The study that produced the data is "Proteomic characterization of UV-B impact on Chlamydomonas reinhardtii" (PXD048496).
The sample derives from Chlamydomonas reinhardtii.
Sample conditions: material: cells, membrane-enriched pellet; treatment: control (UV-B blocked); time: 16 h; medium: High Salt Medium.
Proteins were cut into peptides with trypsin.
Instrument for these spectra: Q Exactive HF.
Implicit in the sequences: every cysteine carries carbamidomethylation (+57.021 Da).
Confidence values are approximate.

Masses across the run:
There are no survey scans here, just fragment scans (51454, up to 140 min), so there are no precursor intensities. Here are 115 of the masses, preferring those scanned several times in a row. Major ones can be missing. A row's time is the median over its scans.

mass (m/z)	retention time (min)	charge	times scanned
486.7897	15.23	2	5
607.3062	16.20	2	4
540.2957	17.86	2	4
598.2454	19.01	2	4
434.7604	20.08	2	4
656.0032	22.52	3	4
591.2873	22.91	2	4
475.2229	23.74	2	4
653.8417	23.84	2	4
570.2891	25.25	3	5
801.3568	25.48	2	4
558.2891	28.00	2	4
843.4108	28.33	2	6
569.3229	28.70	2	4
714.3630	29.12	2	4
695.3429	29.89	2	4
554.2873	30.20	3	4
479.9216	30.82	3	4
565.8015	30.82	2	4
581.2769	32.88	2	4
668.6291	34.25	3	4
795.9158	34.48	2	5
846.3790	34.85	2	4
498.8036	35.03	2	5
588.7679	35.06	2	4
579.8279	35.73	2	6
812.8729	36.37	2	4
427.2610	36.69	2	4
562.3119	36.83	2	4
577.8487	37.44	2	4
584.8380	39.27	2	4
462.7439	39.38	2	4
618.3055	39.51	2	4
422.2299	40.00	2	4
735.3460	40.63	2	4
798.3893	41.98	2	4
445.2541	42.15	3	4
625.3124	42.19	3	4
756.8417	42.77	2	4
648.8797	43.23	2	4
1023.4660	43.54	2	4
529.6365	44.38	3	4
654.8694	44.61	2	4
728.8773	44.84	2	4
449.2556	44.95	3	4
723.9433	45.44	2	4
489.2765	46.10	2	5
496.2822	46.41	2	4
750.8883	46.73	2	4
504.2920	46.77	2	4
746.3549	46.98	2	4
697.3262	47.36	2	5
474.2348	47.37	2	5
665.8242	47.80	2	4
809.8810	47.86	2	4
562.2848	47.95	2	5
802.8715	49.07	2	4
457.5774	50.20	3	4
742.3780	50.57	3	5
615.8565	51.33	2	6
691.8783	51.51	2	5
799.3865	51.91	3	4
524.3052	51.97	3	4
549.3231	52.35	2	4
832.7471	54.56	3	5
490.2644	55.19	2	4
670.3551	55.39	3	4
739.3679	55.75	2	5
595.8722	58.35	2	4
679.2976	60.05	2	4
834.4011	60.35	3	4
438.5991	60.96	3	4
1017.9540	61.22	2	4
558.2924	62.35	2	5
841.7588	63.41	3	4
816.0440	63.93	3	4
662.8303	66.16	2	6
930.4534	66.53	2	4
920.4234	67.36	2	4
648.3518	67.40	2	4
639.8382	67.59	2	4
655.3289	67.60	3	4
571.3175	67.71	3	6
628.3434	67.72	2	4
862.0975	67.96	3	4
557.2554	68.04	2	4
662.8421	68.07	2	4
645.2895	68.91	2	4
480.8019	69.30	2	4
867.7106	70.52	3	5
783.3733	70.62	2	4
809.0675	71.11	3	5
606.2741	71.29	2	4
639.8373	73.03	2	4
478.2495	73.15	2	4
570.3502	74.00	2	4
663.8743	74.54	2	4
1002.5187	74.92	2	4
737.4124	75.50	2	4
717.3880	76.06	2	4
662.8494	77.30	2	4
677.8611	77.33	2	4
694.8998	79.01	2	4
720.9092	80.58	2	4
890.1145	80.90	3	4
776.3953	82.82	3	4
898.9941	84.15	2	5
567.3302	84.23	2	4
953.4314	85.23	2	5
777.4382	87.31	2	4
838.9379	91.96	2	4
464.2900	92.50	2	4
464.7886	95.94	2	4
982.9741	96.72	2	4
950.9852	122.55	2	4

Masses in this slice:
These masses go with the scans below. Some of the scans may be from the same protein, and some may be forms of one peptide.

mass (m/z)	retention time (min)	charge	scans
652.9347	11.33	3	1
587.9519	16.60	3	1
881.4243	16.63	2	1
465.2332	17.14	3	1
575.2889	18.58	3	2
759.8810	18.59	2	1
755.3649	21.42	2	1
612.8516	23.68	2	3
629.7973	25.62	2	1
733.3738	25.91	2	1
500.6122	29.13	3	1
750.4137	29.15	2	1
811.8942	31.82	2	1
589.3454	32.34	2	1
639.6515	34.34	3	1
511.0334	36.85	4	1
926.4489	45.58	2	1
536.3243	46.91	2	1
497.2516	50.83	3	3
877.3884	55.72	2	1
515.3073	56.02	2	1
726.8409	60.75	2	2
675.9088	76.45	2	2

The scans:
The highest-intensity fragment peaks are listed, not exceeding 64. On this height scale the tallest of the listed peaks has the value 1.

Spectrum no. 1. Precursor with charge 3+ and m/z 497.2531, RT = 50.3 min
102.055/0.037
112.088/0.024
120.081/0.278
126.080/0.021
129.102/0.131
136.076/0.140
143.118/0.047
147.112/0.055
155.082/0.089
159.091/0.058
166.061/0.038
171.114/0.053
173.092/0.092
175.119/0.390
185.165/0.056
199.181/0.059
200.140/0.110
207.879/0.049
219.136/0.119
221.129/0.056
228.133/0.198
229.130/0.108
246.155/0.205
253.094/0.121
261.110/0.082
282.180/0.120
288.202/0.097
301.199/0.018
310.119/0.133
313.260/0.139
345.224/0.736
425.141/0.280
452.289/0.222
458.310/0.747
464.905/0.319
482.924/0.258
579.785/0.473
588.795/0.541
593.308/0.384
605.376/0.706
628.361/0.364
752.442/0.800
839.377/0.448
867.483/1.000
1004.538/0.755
Rank 1: EAIGDHDFFLVAR
Probability correct: 99%
Protein: Uncharacterized protein (CHLRE_03g200250v5, A8IXQ5)
Marked peaks:
102.055/0.037 [a1]
112.088/0.024 [imm. R-NH3]
120.081/0.278 [imm. F]
126.080/0.021 [?]
129.102/0.131 [?]
136.076/0.140 [?]
143.118/0.047 [internal-IG-CO]
147.112/0.055 [?]
155.082/0.089 [?]
159.091/0.058 [?]
166.061/0.038 [?]
171.114/0.053 [internal-IG]
173.092/0.092 [a2]
175.119/0.390 [y1]
185.165/0.056 [?]
199.181/0.059 [?]
200.140/0.110 [?]
207.879/0.049 [?]
219.136/0.119 [?]
221.129/0.056 [?]
228.133/0.198 [?]
229.130/0.108 [y2-NH3]
246.155/0.205 [y2]
253.094/0.121 [internal-DH]
261.110/0.082 [?]
282.180/0.120 [?]
288.202/0.097 [?]
301.199/0.018 [?]
310.119/0.133 [?]
313.260/0.139 [?]
345.224/0.736 [y3]
425.141/0.280 [internal-GDHD]
452.289/0.222 [?]
458.310/0.747 [y4]
464.905/0.319 [?]
482.924/0.258 [?]
579.785/0.473 [y10-H2O++]
588.795/0.541 [y10++]
593.308/0.384 [?]
605.376/0.706 [y5]
628.361/0.364 [?]
752.442/0.800 [y6]
839.377/0.448 [?]
867.483/1.000 [y7]
1004.538/0.755 [y8]

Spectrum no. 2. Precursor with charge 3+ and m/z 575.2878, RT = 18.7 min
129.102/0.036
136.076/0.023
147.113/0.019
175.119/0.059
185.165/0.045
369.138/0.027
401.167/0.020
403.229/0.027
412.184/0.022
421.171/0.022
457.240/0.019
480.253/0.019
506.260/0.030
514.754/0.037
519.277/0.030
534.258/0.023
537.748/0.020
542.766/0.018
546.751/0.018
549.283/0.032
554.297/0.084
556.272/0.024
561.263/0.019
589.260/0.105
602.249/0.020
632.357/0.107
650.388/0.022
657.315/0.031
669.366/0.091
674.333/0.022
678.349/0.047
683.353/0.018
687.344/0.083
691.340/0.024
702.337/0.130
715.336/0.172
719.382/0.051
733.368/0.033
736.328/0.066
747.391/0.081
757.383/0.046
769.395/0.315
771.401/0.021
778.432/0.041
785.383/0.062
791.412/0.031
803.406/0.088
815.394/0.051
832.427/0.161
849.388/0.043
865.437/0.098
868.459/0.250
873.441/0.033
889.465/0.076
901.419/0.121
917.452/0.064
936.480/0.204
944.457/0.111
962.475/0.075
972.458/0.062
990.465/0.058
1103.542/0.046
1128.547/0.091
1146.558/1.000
Rank 1: SSREELM[+15.9949]KDIGDLSK
Probability correct: 90%
Protein: Cyanobacterial aminoacyl-tRNA synthetase CAAD domain-containing protein (CHLRE_05g233950v5, A0A2K3DRS1)
Marked peaks:
129.102/0.036 [y1-H2O]
136.076/0.023 [?]
147.113/0.019 [y1]
175.119/0.059 [?]
185.165/0.045 [?]
369.138/0.027 [?]
401.167/0.020 [?]
403.229/0.027 [?]
412.184/0.022 [?]
421.171/0.022 [?]
457.240/0.019 [?]
480.253/0.019 [?]
506.260/0.030 [?]
514.754/0.037 [?]
519.277/0.030 [y5]
534.258/0.023 [?]
537.748/0.020 [b9-H2O++]
542.766/0.018 [?]
546.751/0.018 [b9++]
549.283/0.032 [?]
554.297/0.084 [?]
556.272/0.024 [?]
561.263/0.019 [a5]
589.260/0.105 [b5]
602.249/0.020 [?]
632.357/0.107 [y6]
650.388/0.022 [?]
657.315/0.031 [?]
669.366/0.091 [?]
674.333/0.022 [?]
678.349/0.047 [?]
683.353/0.018 [?]
687.344/0.083 [?]
691.340/0.024 [?]
702.337/0.130 [b6]
715.336/0.172 [?]
719.382/0.051 [?]
733.368/0.033 [?]
736.328/0.066 [?]
747.391/0.081 [y7]
757.383/0.046 [?]
769.395/0.315 [?]
771.401/0.021 [?]
778.432/0.041 [?]
785.383/0.062 [b7-CH4SO]
791.412/0.031 [?]
803.406/0.088 [?]
815.394/0.051 [?]
832.427/0.161 [?]
849.388/0.043 [b7]
865.437/0.098 [?]
868.459/0.250 [?]
873.441/0.033 [?]
889.465/0.076 [?]
901.419/0.121 [?]
917.452/0.064 [?]
936.480/0.204 [?]
944.457/0.111 [?]
962.475/0.075 [?]
972.458/0.062 [?]
990.465/0.058 [?]
1103.542/0.046 [?]
1128.547/0.091 [?]
1146.558/1.000 [?]

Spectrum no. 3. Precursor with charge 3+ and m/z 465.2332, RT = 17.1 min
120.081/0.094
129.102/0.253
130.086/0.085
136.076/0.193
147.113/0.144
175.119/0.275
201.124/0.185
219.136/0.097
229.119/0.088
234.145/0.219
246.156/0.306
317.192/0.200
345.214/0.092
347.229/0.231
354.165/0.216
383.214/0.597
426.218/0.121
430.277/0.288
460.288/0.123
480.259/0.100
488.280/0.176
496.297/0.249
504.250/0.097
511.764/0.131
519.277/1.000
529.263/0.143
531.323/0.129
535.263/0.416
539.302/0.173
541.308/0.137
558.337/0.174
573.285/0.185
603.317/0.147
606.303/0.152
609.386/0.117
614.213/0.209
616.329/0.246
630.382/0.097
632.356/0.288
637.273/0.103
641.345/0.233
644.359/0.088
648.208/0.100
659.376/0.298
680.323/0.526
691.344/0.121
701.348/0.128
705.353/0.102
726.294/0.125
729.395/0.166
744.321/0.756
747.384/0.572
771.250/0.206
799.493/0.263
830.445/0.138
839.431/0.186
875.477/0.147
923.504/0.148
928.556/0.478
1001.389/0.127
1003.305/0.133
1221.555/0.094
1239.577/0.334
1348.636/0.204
Relative to scan 2, this peptide measures about 330.16 Da lighter. The peaks in common include scan 2's y1, y5, y6 and y7.
Rank 1: EELM[+15.9949]KDIGDLSK
Probability correct: 99%
Protein: Cyanobacterial aminoacyl-tRNA synthetase CAAD domain-containing protein (CHLRE_05g233950v5, A0A2K3DRS1)
Marked peaks:
120.081/0.094 [?]
129.102/0.253 [y1-H2O]
130.086/0.085 [y1-NH3]
136.076/0.193 [?]
147.113/0.144 [y1]
175.119/0.275 [?]
201.124/0.185 [?]
219.136/0.097 [?]
229.119/0.088 [?]
234.145/0.219 [y2]
246.156/0.306 [?]
317.192/0.200 [?]
345.214/0.092 [?]
347.229/0.231 [y3]
354.165/0.216 [b3-H2O]
383.214/0.597 [?]
426.218/0.121 [?]
430.277/0.288 [?]
460.288/0.123 [?]
480.259/0.100 [?]
488.280/0.176 [?]
496.297/0.249 [?]
504.250/0.097 [internal-LM[+15.9949]KD]
511.764/0.131 [y9++]
519.277/1.000 [y5]
529.263/0.143 [?]
531.323/0.129 [?]
535.263/0.416 [?]
539.302/0.173 [?]
541.308/0.137 [?]
558.337/0.174 [?]
573.285/0.185 [?]
603.317/0.147 [?]
606.303/0.152 [?]
609.386/0.117 [?]
614.213/0.209 [?]
616.329/0.246 [?]
630.382/0.097 [?]
632.356/0.288 [y6]
637.273/0.103 [?]
641.345/0.233 [?]
644.359/0.088 [?]
648.208/0.100 [?]
659.376/0.298 [?]
680.323/0.526 [?]
691.344/0.121 [?]
701.348/0.128 [?]
705.353/0.102 [?]
726.294/0.125 [?]
729.395/0.166 [?]
744.321/0.756 [b6-H2O]
747.384/0.572 [y7]
771.250/0.206 [?]
799.493/0.263 [?]
830.445/0.138 [?]
839.431/0.186 [?]
875.477/0.147 [y8]
923.504/0.148 [?]
928.556/0.478 [?]
1001.389/0.127 [?]
1003.305/0.133 [?]
1221.555/0.094 [?]
1239.577/0.334 [?]
1348.636/0.204 [?]

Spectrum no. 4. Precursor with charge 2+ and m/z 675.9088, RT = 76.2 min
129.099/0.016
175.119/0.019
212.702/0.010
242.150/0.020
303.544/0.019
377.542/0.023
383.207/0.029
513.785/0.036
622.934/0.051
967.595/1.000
Rank 1: AALQPVLAEVLAR
Probability correct: 60%
Protein: G domain-containing protein (CHLRE_14g616600v5, A0A2K3CXP1), if the peptide is right
Marked peaks:
129.099/0.016 [?]
175.119/0.019 [y1]
212.702/0.010 [?]
242.150/0.020 [internal-LQ]
303.544/0.019 [?]
377.542/0.023 [?]
383.207/0.029 [?]
513.785/0.036 [?]
622.934/0.051 [?]
967.595/1.000 [y9]

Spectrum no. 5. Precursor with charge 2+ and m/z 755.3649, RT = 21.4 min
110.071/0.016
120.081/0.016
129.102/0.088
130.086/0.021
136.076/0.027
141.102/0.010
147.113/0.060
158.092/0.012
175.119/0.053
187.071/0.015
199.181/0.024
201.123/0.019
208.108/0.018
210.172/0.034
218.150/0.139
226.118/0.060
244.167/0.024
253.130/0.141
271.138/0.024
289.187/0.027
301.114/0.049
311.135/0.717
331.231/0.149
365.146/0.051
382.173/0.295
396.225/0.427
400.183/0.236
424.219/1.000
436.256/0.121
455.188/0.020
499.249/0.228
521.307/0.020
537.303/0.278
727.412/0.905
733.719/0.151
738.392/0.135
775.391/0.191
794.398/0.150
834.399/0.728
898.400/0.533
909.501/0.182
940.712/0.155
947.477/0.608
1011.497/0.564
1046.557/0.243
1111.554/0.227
Rank 1: [+27.9949]-NKEVIGM[+15.9949]EEFAAK
Probability correct: 85%
Protein: Uncharacterized protein (CHLRE_03g200250v5, A8IXQ5)
Marked peaks:
110.071/0.016 [?]
120.081/0.016 [imm. F]
129.102/0.088 [y1-H2O]
130.086/0.021 [y1-NH3]
136.076/0.027 [?]
141.102/0.010 [?]
147.113/0.060 [y1]
158.092/0.012 [?]
175.119/0.053 [?]
187.071/0.015 [?]
199.181/0.024 [?]
201.123/0.019 [y2-NH3]
208.108/0.018 [?]
210.172/0.034 [?]
218.150/0.139 [y2]
226.118/0.060 [?]
244.167/0.024 [?]
253.130/0.141 [b2-H2O]
271.138/0.024 [b2]
289.187/0.027 [y3]
301.114/0.049 [?]
311.135/0.717 [?]
331.231/0.149 [?]
365.146/0.051 [?]
382.173/0.295 [b3-H2O]
396.225/0.427 [?]
400.183/0.236 [b3]
424.219/1.000 [?]
436.256/0.121 [y4]
455.188/0.020 [?]
499.249/0.228 [b4]
521.307/0.020 [?]
537.303/0.278 [?]
727.412/0.905 [?]
733.719/0.151 [?]
738.392/0.135 [?]
775.391/0.191 [?]
794.398/0.150 [?]
834.399/0.728 [y8-CH4SO]
898.400/0.533 [y8]
909.501/0.182 [?]
940.712/0.155 [?]
947.477/0.608 [?]
1011.497/0.564 [?]
1046.557/0.243 [y10-CH4SO]
1111.554/0.227 [?]

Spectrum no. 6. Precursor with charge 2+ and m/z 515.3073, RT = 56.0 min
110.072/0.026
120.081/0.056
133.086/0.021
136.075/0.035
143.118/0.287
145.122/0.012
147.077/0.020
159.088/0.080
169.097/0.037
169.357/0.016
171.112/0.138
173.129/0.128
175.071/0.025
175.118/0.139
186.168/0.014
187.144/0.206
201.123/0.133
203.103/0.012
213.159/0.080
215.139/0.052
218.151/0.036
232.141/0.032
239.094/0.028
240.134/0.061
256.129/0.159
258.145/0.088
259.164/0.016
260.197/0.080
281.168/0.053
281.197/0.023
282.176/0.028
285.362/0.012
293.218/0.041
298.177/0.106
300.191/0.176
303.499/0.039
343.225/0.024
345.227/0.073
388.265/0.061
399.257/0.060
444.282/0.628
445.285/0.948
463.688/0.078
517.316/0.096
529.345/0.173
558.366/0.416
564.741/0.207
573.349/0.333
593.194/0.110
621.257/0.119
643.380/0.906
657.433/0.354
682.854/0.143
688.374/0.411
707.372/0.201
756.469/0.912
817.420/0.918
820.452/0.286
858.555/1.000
Rank 1: SSVINALLGR
Probability correct: 99%
Protein: G domain-containing protein (CHLRE_14g616600v5, A0A2K3CXP1)
Marked peaks:
110.072/0.026 [?]
120.081/0.056 [?]
133.086/0.021 [?]
136.075/0.035 [?]
143.118/0.287 [?]
145.122/0.012 [?]
147.077/0.020 [a2]
159.088/0.080 [?]
169.097/0.037 [?]
169.357/0.016 [?]
171.112/0.138 [?]
173.129/0.128 [?]
175.071/0.025 [b2]
175.118/0.139 [y1]
186.168/0.014 [?]
187.144/0.206 [?]
201.123/0.133 [?]
203.103/0.012 [?]
213.159/0.080 [?]
215.139/0.052 [?]
218.151/0.036 [?]
232.141/0.032 [y2]
239.094/0.028 [?]
240.134/0.061 [?]
256.129/0.159 [b3-H2O]
258.145/0.088 [?]
259.164/0.016 [?]
260.197/0.080 [?]
281.168/0.053 [?]
281.197/0.023 [?]
282.176/0.028 [?]
285.362/0.012 [?]
293.218/0.041 [?]
298.177/0.106 [?]
300.191/0.176 [internal-SVI]
303.499/0.039 [?]
343.225/0.024 [?]
345.227/0.073 [y3]
388.265/0.061 [?]
399.257/0.060 [?]
444.282/0.628 [?]
445.285/0.948 [?]
463.688/0.078 [?]
517.316/0.096 [?]
529.345/0.173 [y5]
558.366/0.416 [?]
564.741/0.207 [?]
573.349/0.333 [?]
593.194/0.110 [?]
621.257/0.119 [?]
643.380/0.906 [y6]
657.433/0.354 [?]
682.854/0.143 [?]
688.374/0.411 [?]
707.372/0.201 [?]
756.469/0.912 [y7]
817.420/0.918 [?]
820.452/0.286 [?]
858.555/1.000 [?]

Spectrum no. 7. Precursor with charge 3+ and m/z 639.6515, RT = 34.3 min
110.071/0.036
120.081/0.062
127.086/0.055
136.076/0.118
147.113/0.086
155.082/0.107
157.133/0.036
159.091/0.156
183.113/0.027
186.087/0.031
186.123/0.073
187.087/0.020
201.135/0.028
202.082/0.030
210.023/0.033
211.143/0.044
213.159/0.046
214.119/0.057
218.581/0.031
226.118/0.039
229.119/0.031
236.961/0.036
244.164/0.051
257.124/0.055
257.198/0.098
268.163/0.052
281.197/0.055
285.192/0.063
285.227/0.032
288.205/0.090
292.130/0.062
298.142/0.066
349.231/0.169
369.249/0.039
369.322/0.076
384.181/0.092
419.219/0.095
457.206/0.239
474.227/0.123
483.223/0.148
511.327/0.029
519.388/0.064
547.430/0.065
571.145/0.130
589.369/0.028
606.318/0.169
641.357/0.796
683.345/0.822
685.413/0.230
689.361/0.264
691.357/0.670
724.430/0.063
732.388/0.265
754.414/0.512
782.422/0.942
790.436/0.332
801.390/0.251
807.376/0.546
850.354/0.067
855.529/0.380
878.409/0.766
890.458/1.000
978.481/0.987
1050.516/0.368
Rank 1: RPGDSVAVWAATETAEEK
Probability correct: 90%
Protein: UDP-glucose 4-epimerase (CHLRE_04g214502v5, A8J9S9)
Marked peaks:
110.071/0.036 [?]
120.081/0.062 [?]
127.086/0.055 [?]
136.076/0.118 [?]
147.113/0.086 [y1]
155.082/0.107 [?]
157.133/0.036 [?]
159.091/0.156 [imm. W]
183.113/0.027 [?]
186.087/0.031 [?]
186.123/0.073 [?]
187.087/0.020 [?]
201.135/0.028 [?]
202.082/0.030 [?]
210.023/0.033 [?]
211.143/0.044 [?]
213.159/0.046 [?]
214.119/0.057 [?]
218.581/0.031 [?]
226.118/0.039 [?]
229.119/0.031 [?]
236.961/0.036 [?]
244.164/0.051 [?]
257.124/0.055 [b5++]
257.198/0.098 [?]
268.163/0.052 [?]
281.197/0.055 [?]
285.192/0.063 [?]
285.227/0.032 [?]
288.205/0.090 [?]
292.130/0.062 [?]
298.142/0.066 [b6-NH3++]
349.231/0.169 [?]
369.249/0.039 [?]
369.322/0.076 [?]
384.181/0.092 [?]
419.219/0.095 [?]
457.206/0.239 [?]
474.227/0.123 [?]
483.223/0.148 [?]
511.327/0.029 [?]
519.388/0.064 [?]
547.430/0.065 [?]
571.145/0.130 [?]
589.369/0.028 [?]
606.318/0.169 [b12++]
641.357/0.796 [?]
683.345/0.822 [b7]
685.413/0.230 [?]
689.361/0.264 [?]
691.357/0.670 [?]
724.430/0.063 [?]
732.388/0.265 [?]
754.414/0.512 [a8]
782.422/0.942 [b8]
790.436/0.332 [?]
801.390/0.251 [?]
807.376/0.546 [y7]
850.354/0.067 [?]
855.529/0.380 [?]
878.409/0.766 [y8]
890.458/1.000 [?]
978.481/0.987 [?]
1050.516/0.368 [?]

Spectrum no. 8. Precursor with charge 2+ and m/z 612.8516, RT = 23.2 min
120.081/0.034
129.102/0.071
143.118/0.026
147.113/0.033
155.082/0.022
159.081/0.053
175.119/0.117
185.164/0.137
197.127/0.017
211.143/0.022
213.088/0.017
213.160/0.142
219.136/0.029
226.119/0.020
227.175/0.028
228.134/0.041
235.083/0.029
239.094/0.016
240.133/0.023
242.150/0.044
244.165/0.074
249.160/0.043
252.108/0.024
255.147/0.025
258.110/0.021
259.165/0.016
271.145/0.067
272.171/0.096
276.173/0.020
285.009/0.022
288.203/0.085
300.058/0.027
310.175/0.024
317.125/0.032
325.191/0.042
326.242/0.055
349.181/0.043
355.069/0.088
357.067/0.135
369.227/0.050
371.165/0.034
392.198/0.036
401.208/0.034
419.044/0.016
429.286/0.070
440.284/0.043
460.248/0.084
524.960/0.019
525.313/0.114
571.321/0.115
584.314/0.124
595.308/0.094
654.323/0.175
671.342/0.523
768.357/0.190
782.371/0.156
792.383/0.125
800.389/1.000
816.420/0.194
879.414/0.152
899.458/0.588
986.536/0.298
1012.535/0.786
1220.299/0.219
Rank 1: LVLVESPTNPR
Probability correct: 99%
Protein: cysteine-S-conjugate beta-lyase (CHLRE_16g669550v5, A0A2K3CUB3)
Marked peaks:
120.081/0.034 [?]
129.102/0.071 [?]
143.118/0.026 [?]
147.113/0.033 [?]
155.082/0.022 [?]
159.081/0.053 [?]
175.119/0.117 [y1]
185.164/0.137 [a2]
197.127/0.017 [?]
211.143/0.022 [?]
213.088/0.017 [?]
213.160/0.142 [b2]
219.136/0.029 [?]
226.119/0.020 [?]
227.175/0.028 [?]
228.134/0.041 [?]
235.083/0.029 [?]
239.094/0.016 [?]
240.133/0.023 [?]
242.150/0.044 [?]
244.165/0.074 [?]
249.160/0.043 [?]
252.108/0.024 [?]
255.147/0.025 [y2-NH3]
258.110/0.021 [?]
259.165/0.016 [?]
271.145/0.067 [?]
272.171/0.096 [y2]
276.173/0.020 [?]
285.009/0.022 [?]
288.203/0.085 [?]
300.058/0.027 [?]
310.175/0.024 [?]
317.125/0.032 [?]
325.191/0.042 [?]
326.242/0.055 [b3]
349.181/0.043 [?]
355.069/0.088 [?]
357.067/0.135 [?]
369.227/0.050 [?]
371.165/0.034 [?]
392.198/0.036 [?]
401.208/0.034 [?]
419.044/0.016 [?]
429.286/0.070 [?]
440.284/0.043 [?]
460.248/0.084 [?]
524.960/0.019 [?]
525.313/0.114 [?]
571.321/0.115 [?]
584.314/0.124 [y5]
595.308/0.094 [?]
654.323/0.175 [y6-NH3]
671.342/0.523 [y6]
768.357/0.190 [?]
782.371/0.156 [y7-H2O]
792.383/0.125 [?]
800.389/1.000 [y7]
816.420/0.194 [?]
879.414/0.152 [?]
899.458/0.588 [y8]
986.536/0.298 [?]
1012.535/0.786 [y9]
1220.299/0.219 [?]

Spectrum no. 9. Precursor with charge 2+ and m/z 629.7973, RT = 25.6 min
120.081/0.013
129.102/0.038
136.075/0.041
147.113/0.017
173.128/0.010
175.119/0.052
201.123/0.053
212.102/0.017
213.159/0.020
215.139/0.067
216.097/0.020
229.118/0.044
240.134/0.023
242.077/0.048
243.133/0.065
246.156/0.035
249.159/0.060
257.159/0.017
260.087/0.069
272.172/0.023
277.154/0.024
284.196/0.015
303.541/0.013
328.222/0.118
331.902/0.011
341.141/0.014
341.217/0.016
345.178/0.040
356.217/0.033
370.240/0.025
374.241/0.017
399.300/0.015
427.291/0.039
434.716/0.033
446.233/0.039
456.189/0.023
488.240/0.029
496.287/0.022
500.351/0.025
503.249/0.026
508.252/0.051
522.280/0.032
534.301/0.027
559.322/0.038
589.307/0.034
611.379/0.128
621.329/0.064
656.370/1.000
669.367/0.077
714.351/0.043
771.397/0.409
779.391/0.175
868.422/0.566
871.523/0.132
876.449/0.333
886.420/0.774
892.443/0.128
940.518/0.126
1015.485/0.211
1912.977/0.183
Rank 1: GSDLDDPLAEAR
Probability correct: 99%
Protein: Uncharacterized protein (CHLRE_16g687200v5, A0A2K3CUN4)
Marked peaks:
120.081/0.013 [?]
129.102/0.038 [?]
136.075/0.041 [?]
147.113/0.017 [?]
173.128/0.010 [?]
175.119/0.052 [y1]
201.123/0.053 [internal-DL-CO]
212.102/0.017 [?]
213.159/0.020 [?]
215.139/0.067 [?]
216.097/0.020 [?]
229.118/0.044 [internal-DL]
240.134/0.023 [?]
242.077/0.048 [b3-H2O]
243.133/0.065 [?]
246.156/0.035 [y2]
249.159/0.060 [?]
257.159/0.017 [?]
260.087/0.069 [b3]
272.172/0.023 [?]
277.154/0.024 [?]
284.196/0.015 [?]
303.541/0.013 [?]
328.222/0.118 [?]
331.902/0.011 [?]
341.141/0.014 [?]
341.217/0.016 [?]
345.178/0.040 [?]
356.217/0.033 [?]
370.240/0.025 [?]
374.241/0.017 [?]
399.300/0.015 [?]
427.291/0.039 [?]
434.716/0.033 [y8-H2O++]
446.233/0.039 [y4]
456.189/0.023 [?]
488.240/0.029 [?]
496.287/0.022 [?]
500.351/0.025 [?]
503.249/0.026 [?]
508.252/0.051 [?]
522.280/0.032 [?]
534.301/0.027 [?]
559.322/0.038 [y5]
589.307/0.034 [?]
611.379/0.128 [?]
621.329/0.064 [?]
656.370/1.000 [y6]
669.367/0.077 [?]
714.351/0.043 [?]
771.397/0.409 [y7]
779.391/0.175 [?]
868.422/0.566 [y8-H2O]
871.523/0.132 [?]
876.449/0.333 [?]
886.420/0.774 [y8]
892.443/0.128 [?]
940.518/0.126 [?]
1015.485/0.211 [?]
1912.977/0.183 [?]

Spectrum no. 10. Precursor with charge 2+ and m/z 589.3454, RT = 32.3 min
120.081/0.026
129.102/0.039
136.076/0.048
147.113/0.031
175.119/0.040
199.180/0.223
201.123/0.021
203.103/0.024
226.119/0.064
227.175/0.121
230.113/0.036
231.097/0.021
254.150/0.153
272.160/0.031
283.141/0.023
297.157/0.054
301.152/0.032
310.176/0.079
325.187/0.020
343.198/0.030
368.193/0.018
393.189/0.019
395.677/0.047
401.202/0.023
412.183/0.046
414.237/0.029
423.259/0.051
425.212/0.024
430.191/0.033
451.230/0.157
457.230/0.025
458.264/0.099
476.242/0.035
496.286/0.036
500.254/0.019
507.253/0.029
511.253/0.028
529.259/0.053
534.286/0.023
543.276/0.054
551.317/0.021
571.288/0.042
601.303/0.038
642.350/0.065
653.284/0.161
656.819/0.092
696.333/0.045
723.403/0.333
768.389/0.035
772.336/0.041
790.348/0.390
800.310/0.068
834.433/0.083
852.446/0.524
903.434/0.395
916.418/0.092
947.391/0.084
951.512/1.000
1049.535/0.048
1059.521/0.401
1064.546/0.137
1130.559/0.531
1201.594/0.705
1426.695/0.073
Rank 1: IIVEATQLYK
Probability correct: 99%
Protein: cysteine-S-conjugate beta-lyase (CHLRE_16g669550v5, A0A2K3CUB3)
Marked peaks:
120.081/0.026 [?]
129.102/0.039 [y1-H2O]
136.076/0.048 [imm. Y]
147.113/0.031 [y1]
175.119/0.040 [?]
199.180/0.223 [a2]
201.123/0.021 [?]
203.103/0.024 [?]
226.119/0.064 [?]
227.175/0.121 [b2]
230.113/0.036 [?]
231.097/0.021 [?]
254.150/0.153 [?]
272.160/0.031 [?]
283.141/0.023 [internal-ATQ-H2O]
297.157/0.054 [?]
301.152/0.032 [internal-ATQ]
310.176/0.079 [y2]
325.187/0.020 [?]
343.198/0.030 [?]
368.193/0.018 [?]
393.189/0.019 [?]
395.677/0.047 [?]
401.202/0.023 [internal-VEAT]
412.183/0.046 [?]
414.237/0.029 [internal-ATQL]
423.259/0.051 [y3]
425.212/0.024 [?]
430.191/0.033 [internal-EATQ]
451.230/0.157 [?]
457.230/0.025 [?]
458.264/0.099 [?]
476.242/0.035 [?]
496.286/0.036 [?]
500.254/0.019 [?]
507.253/0.029 [?]
511.253/0.028 [?]
529.259/0.053 [?]
534.286/0.023 [?]
543.276/0.054 [?]
551.317/0.021 [y4]
571.288/0.042 [?]
601.303/0.038 [?]
642.350/0.065 [?]
653.284/0.161 [?]
656.819/0.092 [?]
696.333/0.045 [?]
723.403/0.333 [y6]
768.389/0.035 [?]
772.336/0.041 [?]
790.348/0.390 [?]
800.310/0.068 [?]
834.433/0.083 [y7-H2O]
852.446/0.524 [y7]
903.434/0.395 [?]
916.418/0.092 [?]
947.391/0.084 [?]
951.512/1.000 [y8]
1049.535/0.048 [?]
1059.521/0.401 [?]
1064.546/0.137 [?]
1130.559/0.531 [?]
1201.594/0.705 [?]
1426.695/0.073 [?]
Likely co-fragmented peptide: GTLAPQAAGVIHSDFER (3+), giving 175.12 y1, 272.16 b3, 343.20 b4, 451.23 y3, 653.28 y5, 790.35 y6, 903.43 y7, 1059.52 y9, 1130.56 y10, 1201.59 y11

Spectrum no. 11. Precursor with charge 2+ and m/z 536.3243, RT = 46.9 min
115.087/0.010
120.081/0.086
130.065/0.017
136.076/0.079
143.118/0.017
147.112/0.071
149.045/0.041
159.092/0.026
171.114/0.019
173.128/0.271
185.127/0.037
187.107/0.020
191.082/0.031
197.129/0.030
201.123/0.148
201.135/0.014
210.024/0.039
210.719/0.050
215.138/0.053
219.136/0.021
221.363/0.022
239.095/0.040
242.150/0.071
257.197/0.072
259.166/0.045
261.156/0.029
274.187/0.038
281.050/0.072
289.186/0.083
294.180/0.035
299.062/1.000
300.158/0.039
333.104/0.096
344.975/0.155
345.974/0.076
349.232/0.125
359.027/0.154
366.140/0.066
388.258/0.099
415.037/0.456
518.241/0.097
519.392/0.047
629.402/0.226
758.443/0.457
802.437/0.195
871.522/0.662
Rank 1: SILEGLAVAAK
Probability correct: 99%
Protein: Exportin-T (CHLRE_12g496200v5, A0A2K3D3L2)
Marked peaks:
115.087/0.010 [?]
120.081/0.086 [?]
130.065/0.017 [?]
136.076/0.079 [?]
143.118/0.017 [?]
147.112/0.071 [y1]
149.045/0.041 [?]
159.092/0.026 [?]
171.114/0.019 [?]
173.128/0.271 [a2]
185.127/0.037 [?]
187.107/0.020 [?]
191.082/0.031 [?]
197.129/0.030 [?]
201.123/0.148 [b2]
201.135/0.014 [?]
210.024/0.039 [?]
210.719/0.050 [?]
215.138/0.053 [?]
219.136/0.021 [?]
221.363/0.022 [?]
239.095/0.040 [?]
242.150/0.071 [internal-GLA]
257.197/0.072 [?]
259.166/0.045 [?]
261.156/0.029 [?]
274.187/0.038 [?]
281.050/0.072 [?]
289.186/0.083 [y3]
294.180/0.035 [?]
299.062/1.000 [?]
300.158/0.039 [internal-LEG]
333.104/0.096 [?]
344.975/0.155 [?]
345.974/0.076 [?]
349.232/0.125 [?]
359.027/0.154 [?]
366.140/0.066 [?]
388.258/0.099 [y4]
415.037/0.456 [?]
518.241/0.097 [?]
519.392/0.047 [?]
629.402/0.226 [y7]
758.443/0.457 [y8]
802.437/0.195 [?]
871.522/0.662 [y9]

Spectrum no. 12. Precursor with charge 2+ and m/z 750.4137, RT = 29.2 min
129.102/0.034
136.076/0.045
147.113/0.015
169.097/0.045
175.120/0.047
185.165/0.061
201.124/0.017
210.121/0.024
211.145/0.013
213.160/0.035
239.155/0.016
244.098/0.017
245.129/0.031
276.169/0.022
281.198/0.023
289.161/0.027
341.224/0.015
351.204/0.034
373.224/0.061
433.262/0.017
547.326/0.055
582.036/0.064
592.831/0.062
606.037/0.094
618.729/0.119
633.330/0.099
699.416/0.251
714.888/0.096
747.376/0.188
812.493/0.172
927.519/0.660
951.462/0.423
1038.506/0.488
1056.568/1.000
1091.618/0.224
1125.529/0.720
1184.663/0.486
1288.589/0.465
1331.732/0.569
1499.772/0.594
Rank 1: APFKEDIVLNPTR
Probability correct: 99%
Protein: Regulator of chromosome condensation (CHLRE_17g742200v5, A8JEA7)
Marked peaks:
129.102/0.034 [?]
136.076/0.045 [?]
147.113/0.015 [?]
169.097/0.045 [b2]
175.120/0.047 [y1]
185.165/0.061 [?]
201.124/0.017 [?]
210.121/0.024 [?]
211.145/0.013 [?]
213.160/0.035 [?]
239.155/0.016 [?]
244.098/0.017 [?]
245.129/0.031 [internal-PF]
276.169/0.022 [y2]
281.198/0.023 [?]
289.161/0.027 [?]
341.224/0.015 [?]
351.204/0.034 [?]
373.224/0.061 [y3]
433.262/0.017 [?]
547.326/0.055 [?]
582.036/0.064 [?]
592.831/0.062 [y10++]
606.037/0.094 [?]
618.729/0.119 [?]
633.330/0.099 [?]
699.416/0.251 [y6]
714.888/0.096 [y12++]
747.376/0.188 [?]
812.493/0.172 [y7]
927.519/0.660 [y8]
951.462/0.423 [?]
1038.506/0.488 [?]
1056.568/1.000 [y9]
1091.618/0.224 [?]
1125.529/0.720 [?]
1184.663/0.486 [y10]
1288.589/0.465 [?]
1331.732/0.569 [y11]
1499.772/0.594 [?]
Likely co-fragmented peptide: LVYSSGFNSGSLGGR (2+), giving 213.16 b2, 289.16 y3, 633.33 y7, 747.38 y8, 951.46 y10, 1125.53 y12, 1288.59 y13

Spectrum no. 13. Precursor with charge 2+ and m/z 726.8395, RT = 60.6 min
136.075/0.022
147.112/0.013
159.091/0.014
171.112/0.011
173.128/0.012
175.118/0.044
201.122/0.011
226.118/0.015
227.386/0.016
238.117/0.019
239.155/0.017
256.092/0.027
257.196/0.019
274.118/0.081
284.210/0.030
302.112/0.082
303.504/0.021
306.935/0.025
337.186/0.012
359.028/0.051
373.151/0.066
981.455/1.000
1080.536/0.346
Rank 1: DWAVSNFSELER
Probability correct: 90%
Protein: G domain-containing protein (CHLRE_14g616600v5, A0A2K3CXP1)
Marked peaks:
136.075/0.022 [?]
147.112/0.013 [?]
159.091/0.014 [imm. W]
171.112/0.011 [internal-AV]
173.128/0.012 [?]
175.118/0.044 [y1]
201.122/0.011 [?]
226.118/0.015 [?]
227.386/0.016 [?]
238.117/0.019 [?]
239.155/0.017 [?]
256.092/0.027 [?]
257.196/0.019 [?]
274.118/0.081 [a2]
284.210/0.030 [?]
302.112/0.082 [b2]
303.504/0.021 [?]
306.935/0.025 [?]
337.186/0.012 [?]
359.028/0.051 [?]
373.151/0.066 [b3]
981.455/1.000 [y8]
1080.536/0.346 [y9]

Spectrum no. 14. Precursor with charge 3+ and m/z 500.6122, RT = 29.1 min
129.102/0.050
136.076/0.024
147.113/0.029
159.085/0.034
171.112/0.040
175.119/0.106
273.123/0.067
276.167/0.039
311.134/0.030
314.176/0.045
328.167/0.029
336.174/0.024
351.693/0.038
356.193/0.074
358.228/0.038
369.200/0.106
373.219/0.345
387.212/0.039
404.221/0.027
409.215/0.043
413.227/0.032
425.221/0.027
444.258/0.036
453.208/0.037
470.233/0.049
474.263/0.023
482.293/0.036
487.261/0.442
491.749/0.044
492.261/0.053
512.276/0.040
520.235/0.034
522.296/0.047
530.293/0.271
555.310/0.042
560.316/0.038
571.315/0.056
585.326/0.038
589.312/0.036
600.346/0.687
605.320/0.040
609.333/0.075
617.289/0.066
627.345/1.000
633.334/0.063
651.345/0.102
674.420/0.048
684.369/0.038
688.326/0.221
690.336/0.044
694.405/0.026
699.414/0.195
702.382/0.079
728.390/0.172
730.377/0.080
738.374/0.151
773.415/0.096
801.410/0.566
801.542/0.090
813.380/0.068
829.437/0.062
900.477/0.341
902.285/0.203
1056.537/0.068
The same neutral mass as scan 12, at another charge and at about the same time. The peaks in common include that scan's y1, y2, y3 and y6.
Rank 1: APFKEDIVLNPTR
Probability correct: 99%
Protein: Regulator of chromosome condensation (CHLRE_17g742200v5, A8JEA7)
Marked peaks:
129.102/0.050 [?]
136.076/0.024 [?]
147.113/0.029 [?]
159.085/0.034 [?]
171.112/0.040 [?]
175.119/0.106 [y1]
273.123/0.067 [?]
276.167/0.039 [y2]
311.134/0.030 [?]
314.176/0.045 [?]
328.167/0.029 [?]
336.174/0.024 [?]
351.693/0.038 [?]
356.193/0.074 [y3-NH3]
358.228/0.038 [?]
369.200/0.106 [?]
373.219/0.345 [y3]
387.212/0.039 [?]
404.221/0.027 [?]
409.215/0.043 [?]
413.227/0.032 [?]
425.221/0.027 [?]
444.258/0.036 [b4]
453.208/0.037 [?]
470.233/0.049 [y4-NH3]
474.263/0.023 [?]
482.293/0.036 [?]
487.261/0.442 [y4]
491.749/0.044 [?]
492.261/0.053 [?]
512.276/0.040 [?]
520.235/0.034 [internal-FKED]
522.296/0.047 [?]
530.293/0.271 [?]
555.310/0.042 [b10-H2O++]
560.316/0.038 [?]
571.315/0.056 [?]
585.326/0.038 [?]
589.312/0.036 [?]
600.346/0.687 [y5]
605.320/0.040 [?]
609.333/0.075 [?]
617.289/0.066 [internal-PFKED]
627.345/1.000 [?]
633.334/0.063 [?]
651.345/0.102 [?]
674.420/0.048 [?]
684.369/0.038 [?]
688.326/0.221 [b6]
690.336/0.044 [?]
694.405/0.026 [?]
699.414/0.195 [y6]
702.382/0.079 [?]
728.390/0.172 [?]
730.377/0.080 [internal-PFKEDI]
738.374/0.151 [?]
773.415/0.096 [a7]
801.410/0.566 [b7]
801.542/0.090 [?]
813.380/0.068 [?]
829.437/0.062 [?]
900.477/0.341 [b8]
902.285/0.203 [?]
1056.537/0.068 [?]

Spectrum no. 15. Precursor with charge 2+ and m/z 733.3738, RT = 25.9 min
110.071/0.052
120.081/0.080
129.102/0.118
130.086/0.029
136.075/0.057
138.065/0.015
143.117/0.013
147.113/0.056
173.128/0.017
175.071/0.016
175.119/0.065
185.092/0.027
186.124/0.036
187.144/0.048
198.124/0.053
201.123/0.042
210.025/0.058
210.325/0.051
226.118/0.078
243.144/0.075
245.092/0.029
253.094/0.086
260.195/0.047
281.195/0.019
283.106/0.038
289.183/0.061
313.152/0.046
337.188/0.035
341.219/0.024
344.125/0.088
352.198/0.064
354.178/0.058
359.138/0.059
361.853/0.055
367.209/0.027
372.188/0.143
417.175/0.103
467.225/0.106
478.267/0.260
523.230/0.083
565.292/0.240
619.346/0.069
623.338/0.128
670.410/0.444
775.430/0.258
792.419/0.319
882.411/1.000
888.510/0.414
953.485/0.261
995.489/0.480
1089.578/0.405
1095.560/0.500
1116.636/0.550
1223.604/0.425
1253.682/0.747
Rank 1: NKEVIGMEEFAAK
Probability correct: 99%
Protein: Uncharacterized protein (CHLRE_03g200250v5, A8IXQ5)
Marked peaks:
110.071/0.052 [?]
120.081/0.080 [imm. F]
129.102/0.118 [y1-H2O]
130.086/0.029 [y1-NH3]
136.075/0.057 [?]
138.065/0.015 [?]
143.117/0.013 [?]
147.113/0.056 [y1]
173.128/0.017 [?]
175.071/0.016 [?]
175.119/0.065 [?]
185.092/0.027 [?]
186.124/0.036 [?]
187.144/0.048 [?]
198.124/0.053 [?]
201.123/0.042 [y2-NH3]
210.025/0.058 [?]
210.325/0.051 [?]
226.118/0.078 [b2-NH3]
243.144/0.075 [b2]
245.092/0.029 [?]
253.094/0.086 [?]
260.195/0.047 [?]
281.195/0.019 [?]
283.106/0.038 [?]
289.183/0.061 [y3]
313.152/0.046 [?]
337.188/0.035 [?]
341.219/0.024 [?]
344.125/0.088 [?]
352.198/0.064 [?]
354.178/0.058 [b3-H2O]
359.138/0.059 [?]
361.853/0.055 [?]
367.209/0.027 [?]
372.188/0.143 [b3]
417.175/0.103 [?]
467.225/0.106 [?]
478.267/0.260 [?]
523.230/0.083 [?]
565.292/0.240 [y5]
619.346/0.069 [?]
623.338/0.128 [?]
670.410/0.444 [?]
775.430/0.258 [?]
792.419/0.319 [?]
882.411/1.000 [y8]
888.510/0.414 [?]
953.485/0.261 [?]
995.489/0.480 [y9]
1089.578/0.405 [?]
1095.560/0.500 [?]
1116.636/0.550 [?]
1223.604/0.425 [y11]
1253.682/0.747 [?]

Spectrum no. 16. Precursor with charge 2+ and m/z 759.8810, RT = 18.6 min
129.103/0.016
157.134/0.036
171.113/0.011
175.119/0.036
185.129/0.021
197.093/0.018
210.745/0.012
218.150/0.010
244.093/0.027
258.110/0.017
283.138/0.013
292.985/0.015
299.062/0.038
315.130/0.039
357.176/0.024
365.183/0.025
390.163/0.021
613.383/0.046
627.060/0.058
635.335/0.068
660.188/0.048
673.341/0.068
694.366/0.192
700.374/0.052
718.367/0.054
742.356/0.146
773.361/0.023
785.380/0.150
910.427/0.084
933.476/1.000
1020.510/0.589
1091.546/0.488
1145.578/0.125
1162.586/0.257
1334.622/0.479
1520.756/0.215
Rank 1: AIGDAASPEYAVAQR
Probability correct: 90%
Protein: SNF2 super family (CHLRE_12g537671v5, A0A2K3D5A0)
Marked peaks:
129.103/0.016 [?]
157.134/0.036 [a2]
171.113/0.011 [internal-IG]
175.119/0.036 [y1]
185.129/0.021 [b2]
197.093/0.018 [?]
210.745/0.012 [?]
218.150/0.010 [?]
244.093/0.027 [internal-GDA]
258.110/0.017 [internal-DAA]
283.138/0.013 [?]
292.985/0.015 [?]
299.062/0.038 [?]
315.130/0.039 [internal-GDAA]
357.176/0.024 [b4]
365.183/0.025 [?]
390.163/0.021 [internal-PEY]
613.383/0.046 [?]
627.060/0.058 [?]
635.335/0.068 [?]
660.188/0.048 [?]
673.341/0.068 [?]
694.366/0.192 [?]
700.374/0.052 [?]
718.367/0.054 [?]
742.356/0.146 [?]
773.361/0.023 [?]
785.380/0.150 [?]
910.427/0.084 [?]
933.476/1.000 [y8]
1020.510/0.589 [y9]
1091.546/0.488 [y10]
1145.578/0.125 [?]
1162.586/0.257 [y11]
1334.622/0.479 [y13]
1520.756/0.215 [?]

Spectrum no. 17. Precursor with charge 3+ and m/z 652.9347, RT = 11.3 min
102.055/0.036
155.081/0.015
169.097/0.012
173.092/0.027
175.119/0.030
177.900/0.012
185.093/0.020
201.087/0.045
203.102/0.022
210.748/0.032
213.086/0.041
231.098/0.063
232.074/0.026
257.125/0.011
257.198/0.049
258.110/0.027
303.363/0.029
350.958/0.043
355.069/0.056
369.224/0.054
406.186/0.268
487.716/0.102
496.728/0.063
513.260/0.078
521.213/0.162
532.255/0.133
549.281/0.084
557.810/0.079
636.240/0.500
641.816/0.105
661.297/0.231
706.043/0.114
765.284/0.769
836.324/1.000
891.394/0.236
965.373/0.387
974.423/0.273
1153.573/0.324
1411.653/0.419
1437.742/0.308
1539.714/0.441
Rank 1: KTCAAETETEAEDDACR
Probability correct: 99%
Protein: Uncharacterized protein (CHLRE_02g078507v5, A8IAE5)
Marked peaks:
102.055/0.036 [imm. E]
155.081/0.015 [?]
169.097/0.012 [?]
173.092/0.027 [internal-AE-CO]
175.119/0.030 [y1]
177.900/0.012 [?]
185.093/0.020 [?]
201.087/0.045 [internal-AE]
203.102/0.022 [internal-ET-CO]
210.748/0.032 [?]
213.086/0.041 [internal-ET-H2O]
231.098/0.063 [internal-ET]
232.074/0.026 [internal-CA]
257.125/0.011 [?]
257.198/0.049 [?]
258.110/0.027 [?]
303.363/0.029 [?]
350.958/0.043 [?]
355.069/0.056 [?]
369.224/0.054 [?]
406.186/0.268 [y3]
487.716/0.102 [b9-H2O++]
496.728/0.063 [b9++]
513.260/0.078 [?]
521.213/0.162 [y4]
532.255/0.133 [b5]
549.281/0.084 [?]
557.810/0.079 [?]
636.240/0.500 [y5]
641.816/0.105 [?]
661.297/0.231 [b6]
706.043/0.114 [?]
765.284/0.769 [y6]
836.324/1.000 [y7]
891.394/0.236 [b8]
965.373/0.387 [y8]
974.423/0.273 [b9-H2O]
1153.573/0.324 [?]
1411.653/0.419 [?]
1437.742/0.308 [?]
1539.714/0.441 [?]

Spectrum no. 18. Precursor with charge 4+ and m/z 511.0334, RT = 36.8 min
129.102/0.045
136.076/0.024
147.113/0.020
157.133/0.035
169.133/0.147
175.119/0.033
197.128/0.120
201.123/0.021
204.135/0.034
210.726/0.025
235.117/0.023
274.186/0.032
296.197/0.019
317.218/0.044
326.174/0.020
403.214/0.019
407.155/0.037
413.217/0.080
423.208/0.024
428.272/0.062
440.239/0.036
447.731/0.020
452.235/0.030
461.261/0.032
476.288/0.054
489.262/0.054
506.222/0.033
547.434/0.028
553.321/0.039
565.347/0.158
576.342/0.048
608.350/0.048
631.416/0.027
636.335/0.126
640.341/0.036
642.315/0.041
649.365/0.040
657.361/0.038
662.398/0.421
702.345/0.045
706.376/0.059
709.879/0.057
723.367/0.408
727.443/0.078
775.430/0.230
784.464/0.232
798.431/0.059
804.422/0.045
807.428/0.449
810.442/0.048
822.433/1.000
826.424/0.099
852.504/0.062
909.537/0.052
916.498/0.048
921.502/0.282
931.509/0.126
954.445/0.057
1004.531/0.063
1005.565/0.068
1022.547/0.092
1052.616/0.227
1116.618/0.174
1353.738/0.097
Rank 1: ALDKPVSDVTVLM[+15.9949]LDRPR
Probability correct: 90%
Protein: Fructose-1,6-bisphosphatase class II (A0A499Q5H8)
Marked peaks:
129.102/0.045 [?]
136.076/0.024 [?]
147.113/0.020 [?]
157.133/0.035 [a2]
169.133/0.147 [?]
175.119/0.033 [y1]
197.128/0.120 [?]
201.123/0.021 [?]
204.135/0.034 [?]
210.726/0.025 [?]
235.117/0.023 [?]
274.186/0.032 [?]
296.197/0.019 [?]
317.218/0.044 [?]
326.174/0.020 [?]
403.214/0.019 [?]
407.155/0.037 [?]
413.217/0.080 [?]
423.208/0.024 [?]
428.272/0.062 [y3]
440.239/0.036 [?]
447.731/0.020 [?]
452.235/0.030 [?]
461.261/0.032 [?]
476.288/0.054 [?]
489.262/0.054 [?]
506.222/0.033 [?]
547.434/0.028 [?]
553.321/0.039 [?]
565.347/0.158 [?]
576.342/0.048 [?]
608.350/0.048 [y10++]
631.416/0.027 [?]
636.335/0.126 [?]
640.341/0.036 [?]
642.315/0.041 [?]
649.365/0.040 [?]
657.361/0.038 [y17+++]
662.398/0.421 [?]
702.345/0.045 [?]
706.376/0.059 [?]
709.879/0.057 [?]
723.367/0.408 [?]
727.443/0.078 [?]
775.430/0.230 [?]
784.464/0.232 [?]
798.431/0.059 [b15-H2O++]
804.422/0.045 [?]
807.428/0.449 [b15++]
810.442/0.048 [?]
822.433/1.000 [?]
826.424/0.099 [b8]
852.504/0.062 [y7-CH4SO]
909.537/0.052 [?]
916.498/0.048 [y7]
921.502/0.282 [?]
931.509/0.126 [?]
954.445/0.057 [?]
1004.531/0.063 [?]
1005.565/0.068 [?]
1022.547/0.092 [?]
1052.616/0.227 [y9-CH4SO]
1116.618/0.174 [y9]
1353.738/0.097 [y12-CH4SO]
Likely co-fragmented peptide: PVVSFGDIGK (2+), giving 147.11 y1, 197.13 b2, 204.14 y2, 296.20 b3, 317.22 y3, 636.34 y6, 702.35 b7, 723.37 y7, 822.43 y8, 921.50 y9

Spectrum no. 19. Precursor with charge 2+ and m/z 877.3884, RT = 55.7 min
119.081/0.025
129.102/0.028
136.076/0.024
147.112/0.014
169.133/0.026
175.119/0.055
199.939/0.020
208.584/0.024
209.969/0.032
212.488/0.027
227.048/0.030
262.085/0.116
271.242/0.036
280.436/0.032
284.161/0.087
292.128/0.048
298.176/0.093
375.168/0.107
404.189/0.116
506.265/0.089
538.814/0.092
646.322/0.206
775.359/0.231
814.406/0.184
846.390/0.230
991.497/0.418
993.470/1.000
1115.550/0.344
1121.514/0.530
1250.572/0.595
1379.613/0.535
Rank 1: TCLEEQFAELEGGDR
Probability correct: 99%
Protein: cysteine-S-conjugate beta-lyase (CHLRE_16g669550v5, A0A2K3CUB3)
Marked peaks:
119.081/0.025 [?]
129.102/0.028 [?]
136.076/0.024 [?]
147.112/0.014 [?]
169.133/0.026 [?]
175.119/0.055 [y1]
199.939/0.020 [?]
208.584/0.024 [?]
209.969/0.032 [?]
212.488/0.027 [?]
227.048/0.030 [?]
262.085/0.116 [b2]
271.242/0.036 [?]
280.436/0.032 [?]
284.161/0.087 [?]
292.128/0.048 [?]
298.176/0.093 [?]
375.168/0.107 [b3]
404.189/0.116 [y4]
506.265/0.089 [?]
538.814/0.092 [?]
646.322/0.206 [y6]
775.359/0.231 [y7]
814.406/0.184 [?]
846.390/0.230 [y8]
991.497/0.418 [?]
993.470/1.000 [y9]
1115.550/0.344 [?]
1121.514/0.530 [y10]
1250.572/0.595 [y11]
1379.613/0.535 [y12]

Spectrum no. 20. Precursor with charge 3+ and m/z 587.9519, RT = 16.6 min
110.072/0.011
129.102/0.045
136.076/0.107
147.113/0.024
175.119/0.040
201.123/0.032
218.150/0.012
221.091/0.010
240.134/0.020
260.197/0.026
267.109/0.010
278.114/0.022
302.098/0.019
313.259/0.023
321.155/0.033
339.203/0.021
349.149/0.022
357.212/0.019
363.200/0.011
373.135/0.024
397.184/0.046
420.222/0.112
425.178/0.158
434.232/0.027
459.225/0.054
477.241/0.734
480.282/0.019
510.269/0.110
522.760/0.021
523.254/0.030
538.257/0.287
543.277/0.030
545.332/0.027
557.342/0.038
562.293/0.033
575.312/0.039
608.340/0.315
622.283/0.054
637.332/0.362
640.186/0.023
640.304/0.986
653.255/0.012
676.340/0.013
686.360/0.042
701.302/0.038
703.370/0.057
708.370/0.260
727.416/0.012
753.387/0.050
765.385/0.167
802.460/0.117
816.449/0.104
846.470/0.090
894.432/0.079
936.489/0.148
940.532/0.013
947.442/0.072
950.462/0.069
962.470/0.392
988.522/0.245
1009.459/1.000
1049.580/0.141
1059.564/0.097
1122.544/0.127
Rank 1: TGEHIVAGEDIYGGTSR
Probability correct: 99%
Protein: cysteine-S-conjugate beta-lyase (CHLRE_16g669550v5, A0A2K3CUB3)
Marked peaks:
110.072/0.011 [imm. H]
129.102/0.045 [?]
136.076/0.107 [imm. Y]
147.113/0.024 [?]
175.119/0.040 [y1]
201.123/0.032 [?]
218.150/0.012 [?]
221.091/0.010 [internal-YG]
240.134/0.020 [?]
260.197/0.026 [?]
267.109/0.010 [internal-EH]
278.114/0.022 [internal-YGG]
302.098/0.019 [internal-GED]
313.259/0.023 [?]
321.155/0.033 [?]
339.203/0.021 [?]
349.149/0.022 [?]
357.212/0.019 [?]
363.200/0.011 [y3]
373.135/0.024 [internal-AGED]
397.184/0.046 [a4]
420.222/0.112 [y4]
425.178/0.158 [b4]
434.232/0.027 [?]
459.225/0.054 [y5-H2O]
477.241/0.734 [y5]
480.282/0.019 [?]
510.269/0.110 [a5]
522.760/0.021 [?]
523.254/0.030 [?]
538.257/0.287 [b5]
543.277/0.030 [?]
545.332/0.027 [?]
557.342/0.038 [?]
562.293/0.033 [?]
575.312/0.039 [?]
608.340/0.315 [?]
622.283/0.054 [?]
637.332/0.362 [b6]
640.186/0.023 [?]
640.304/0.986 [y6]
653.255/0.012 [?]
676.340/0.013 [?]
686.360/0.042 [?]
701.302/0.038 [?]
703.370/0.057 [?]
708.370/0.260 [b7]
727.416/0.012 [?]
753.387/0.050 [y7]
765.385/0.167 [b8]
802.460/0.117 [?]
816.449/0.104 [?]
846.470/0.090 [?]
894.432/0.079 [b9]
936.489/0.148 [?]
940.532/0.013 [?]
947.442/0.072 [?]
950.462/0.069 [?]
962.470/0.392 [?]
988.522/0.245 [?]
1009.459/1.000 [b10]
1049.580/0.141 [?]
1059.564/0.097 [?]
1122.544/0.127 [b11]

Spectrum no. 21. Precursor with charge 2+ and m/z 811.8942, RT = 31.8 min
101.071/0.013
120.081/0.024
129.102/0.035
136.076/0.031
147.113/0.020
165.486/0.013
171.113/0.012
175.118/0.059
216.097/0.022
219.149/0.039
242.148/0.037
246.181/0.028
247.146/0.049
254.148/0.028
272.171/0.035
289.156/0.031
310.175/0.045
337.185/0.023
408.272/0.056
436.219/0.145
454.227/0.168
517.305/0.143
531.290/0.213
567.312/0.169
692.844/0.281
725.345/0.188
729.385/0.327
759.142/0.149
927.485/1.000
Rank 1: VFGNDYPTPDGTAIR
Probability correct: 90%
Protein: UDP-glucose 4-epimerase (CHLRE_04g214502v5, A8J9S9)
Marked peaks:
101.071/0.013 [?]
120.081/0.024 [imm. F]
129.102/0.035 [?]
136.076/0.031 [imm. Y]
147.113/0.020 [?]
165.486/0.013 [?]
171.113/0.012 [?]
175.118/0.059 [y1]
216.097/0.022 [?]
219.149/0.039 [a2]
242.148/0.037 [?]
246.181/0.028 [?]
247.146/0.049 [b2]
254.148/0.028 [?]
272.171/0.035 [?]
289.156/0.031 [?]
310.175/0.045 [?]
337.185/0.023 [?]
408.272/0.056 [?]
436.219/0.145 [?]
454.227/0.168 [?]
517.305/0.143 [y5]
531.290/0.213 [?]
567.312/0.169 [?]
692.844/0.281 [?]
725.345/0.188 [?]
729.385/0.327 [y7]
759.142/0.149 [?]
927.485/1.000 [y9]

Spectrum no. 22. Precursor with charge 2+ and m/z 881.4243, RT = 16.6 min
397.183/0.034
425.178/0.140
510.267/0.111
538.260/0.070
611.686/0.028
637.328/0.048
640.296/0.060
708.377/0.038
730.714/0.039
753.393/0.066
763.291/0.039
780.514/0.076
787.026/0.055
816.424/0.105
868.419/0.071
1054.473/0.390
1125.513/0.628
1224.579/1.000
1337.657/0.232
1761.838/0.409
The same neutral mass as scan 20, at another charge and at about the same time. Recurring here: that scan's b4, b5, b6, b7, y6 and y7.
Rank 1: TGEHIVAGEDIYGGTSR
Probability correct: 90%
Protein: cysteine-S-conjugate beta-lyase (CHLRE_16g669550v5, A0A2K3CUB3)
Marked peaks:
397.183/0.034 [a4]
425.178/0.140 [b4]
510.267/0.111 [a5]
538.260/0.070 [b5]
611.686/0.028 [?]
637.328/0.048 [b6]
640.296/0.060 [y6]
708.377/0.038 [b7]
730.714/0.039 [?]
753.393/0.066 [y7]
763.291/0.039 [?]
780.514/0.076 [?]
787.026/0.055 [?]
816.424/0.105 [?]
868.419/0.071 [y8]
1054.473/0.390 [y10]
1125.513/0.628 [y11]
1224.579/1.000 [y12]
1337.657/0.232 [y13]
1761.838/0.409 [precursor]

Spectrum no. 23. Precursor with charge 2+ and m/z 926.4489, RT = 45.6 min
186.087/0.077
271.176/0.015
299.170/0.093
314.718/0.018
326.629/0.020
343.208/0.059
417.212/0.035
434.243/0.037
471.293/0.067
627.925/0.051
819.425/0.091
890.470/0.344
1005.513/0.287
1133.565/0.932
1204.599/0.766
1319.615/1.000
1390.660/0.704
Rank 1: ANLYADAGADATFVEAPR
Probability correct: 99%
Protein: Uncharacterized protein (CHLRE_03g200250v5, A8IXQ5)
Marked peaks:
186.087/0.077 [b2]
271.176/0.015 [a3]
299.170/0.093 [b3]
314.718/0.018 [?]
326.629/0.020 [?]
343.208/0.059 [y3]
417.212/0.035 [?]
434.243/0.037 [?]
471.293/0.067 [?]
627.925/0.051 [?]
819.425/0.091 [y7]
890.470/0.344 [y8]
1005.513/0.287 [y9]
1133.565/0.932 [y11]
1204.599/0.766 [y12]
1319.615/1.000 [y13]
1390.660/0.704 [y14]

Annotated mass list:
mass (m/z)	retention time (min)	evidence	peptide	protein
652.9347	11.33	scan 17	KTCAAETETEAEDDACR	Uncharacterized protein (A8IAE5)
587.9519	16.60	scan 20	TGEHIVAGEDIYGGTSR	cysteine-S-conjugate beta-lyase (A0A2K3CUB3)
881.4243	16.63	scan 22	TGEHIVAGEDIYGGTSR	cysteine-S-conjugate beta-lyase (A0A2K3CUB3)
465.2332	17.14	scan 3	EELM[+15.9949]KDIGDLSK	Cyanobacterial aminoacyl-tRNA synthetase CAAD domain-containing protein (A0A2K3DRS1)
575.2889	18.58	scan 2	SSREELM[+15.9949]KDIGDLSK	Cyanobacterial aminoacyl-tRNA synthetase CAAD domain-containing protein (A0A2K3DRS1)
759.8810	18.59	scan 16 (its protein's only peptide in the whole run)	AIGDAASPEYAVAQR	SNF2 super family (A0A2K3D5A0) (rests on one peptide)
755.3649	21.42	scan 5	[+27.9949]-NKEVIGM[+15.9949]EEFAAK	Uncharacterized protein (A8IXQ5)
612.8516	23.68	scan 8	LVLVESPTNPR	cysteine-S-conjugate beta-lyase (A0A2K3CUB3)
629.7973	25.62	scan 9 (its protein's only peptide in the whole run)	GSDLDDPLAEAR	Uncharacterized protein (A0A2K3CUN4) (rests on one peptide)
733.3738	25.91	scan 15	NKEVIGMEEFAAK	Uncharacterized protein (A8IXQ5)
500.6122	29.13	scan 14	APFKEDIVLNPTR	Regulator of chromosome condensation (A8JEA7)
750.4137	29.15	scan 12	APFKEDIVLNPTR	Regulator of chromosome condensation (A8JEA7)
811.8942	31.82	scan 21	VFGNDYPTPDGTAIR	UDP-glucose 4-epimerase (A8J9S9)
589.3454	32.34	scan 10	IIVEATQLYK	cysteine-S-conjugate beta-lyase (A0A2K3CUB3)
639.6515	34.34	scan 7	RPGDSVAVWAATETAEEK	UDP-glucose 4-epimerase (A8J9S9)
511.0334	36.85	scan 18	ALDKPVSDVTVLM[+15.9949]LDRPR	Fructose-1,6-bisphosphatase class II (A0A499Q5H8)
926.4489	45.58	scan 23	ANLYADAGADATFVEAPR	Uncharacterized protein (A8IXQ5)
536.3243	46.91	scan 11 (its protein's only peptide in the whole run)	SILEGLAVAAK	Exportin-T (A0A2K3D3L2) (rests on one peptide)
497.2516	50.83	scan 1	EAIGDHDFFLVAR	Uncharacterized protein (A8IXQ5)
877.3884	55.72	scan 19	TCLEEQFAELEGGDR	cysteine-S-conjugate beta-lyase (A0A2K3CUB3)
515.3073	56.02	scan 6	SSVINALLGR	G domain-containing protein (A0A2K3CXP1)
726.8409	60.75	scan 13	DWAVSNFSELER	G domain-containing protein (A0A2K3CXP1)
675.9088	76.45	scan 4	AALQPVLAEVLAR (uncertain)	G domain-containing protein (A0A2K3CXP1), if the peptide is right

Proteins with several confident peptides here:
- Scans 1, 5, 15 and 23: 3 peptides of Uncharacterized protein (CHLRE_03g200250v5, A8IXQ5). These scans cover residues 161-173, 179-191 and 210-227 of its 346 residues.
- Scans 2 and 3: 2 peptides of Cyanobacterial aminoacyl-tRNA synthetase CAAD domain-containing protein (CHLRE_05g233950v5, A0A2K3DRS1). These scans cover residues 124-138 of its 144 residues.
- Scans 6 and 13: 2 peptides of G domain-containing protein (CHLRE_14g616600v5, A0A2K3CXP1). These scans cover residues 447-456 and 659-670 of its 1049 residues. Scan 4 may belong here too.
- Scans 7 and 21: 2 peptides of UDP-glucose 4-epimerase (CHLRE_04g214502v5, A8J9S9). These scans cover residues 224-238 and 301-318 of its 349 residues.
- Scans 8, 10, 19, 20 and 22: 4 peptides of cysteine-S-conjugate beta-lyase (CHLRE_16g669550v5, A0A2K3CUB3). These scans cover residues 305-319, 339-355, 390-400 and 562-571 of its 721 residues.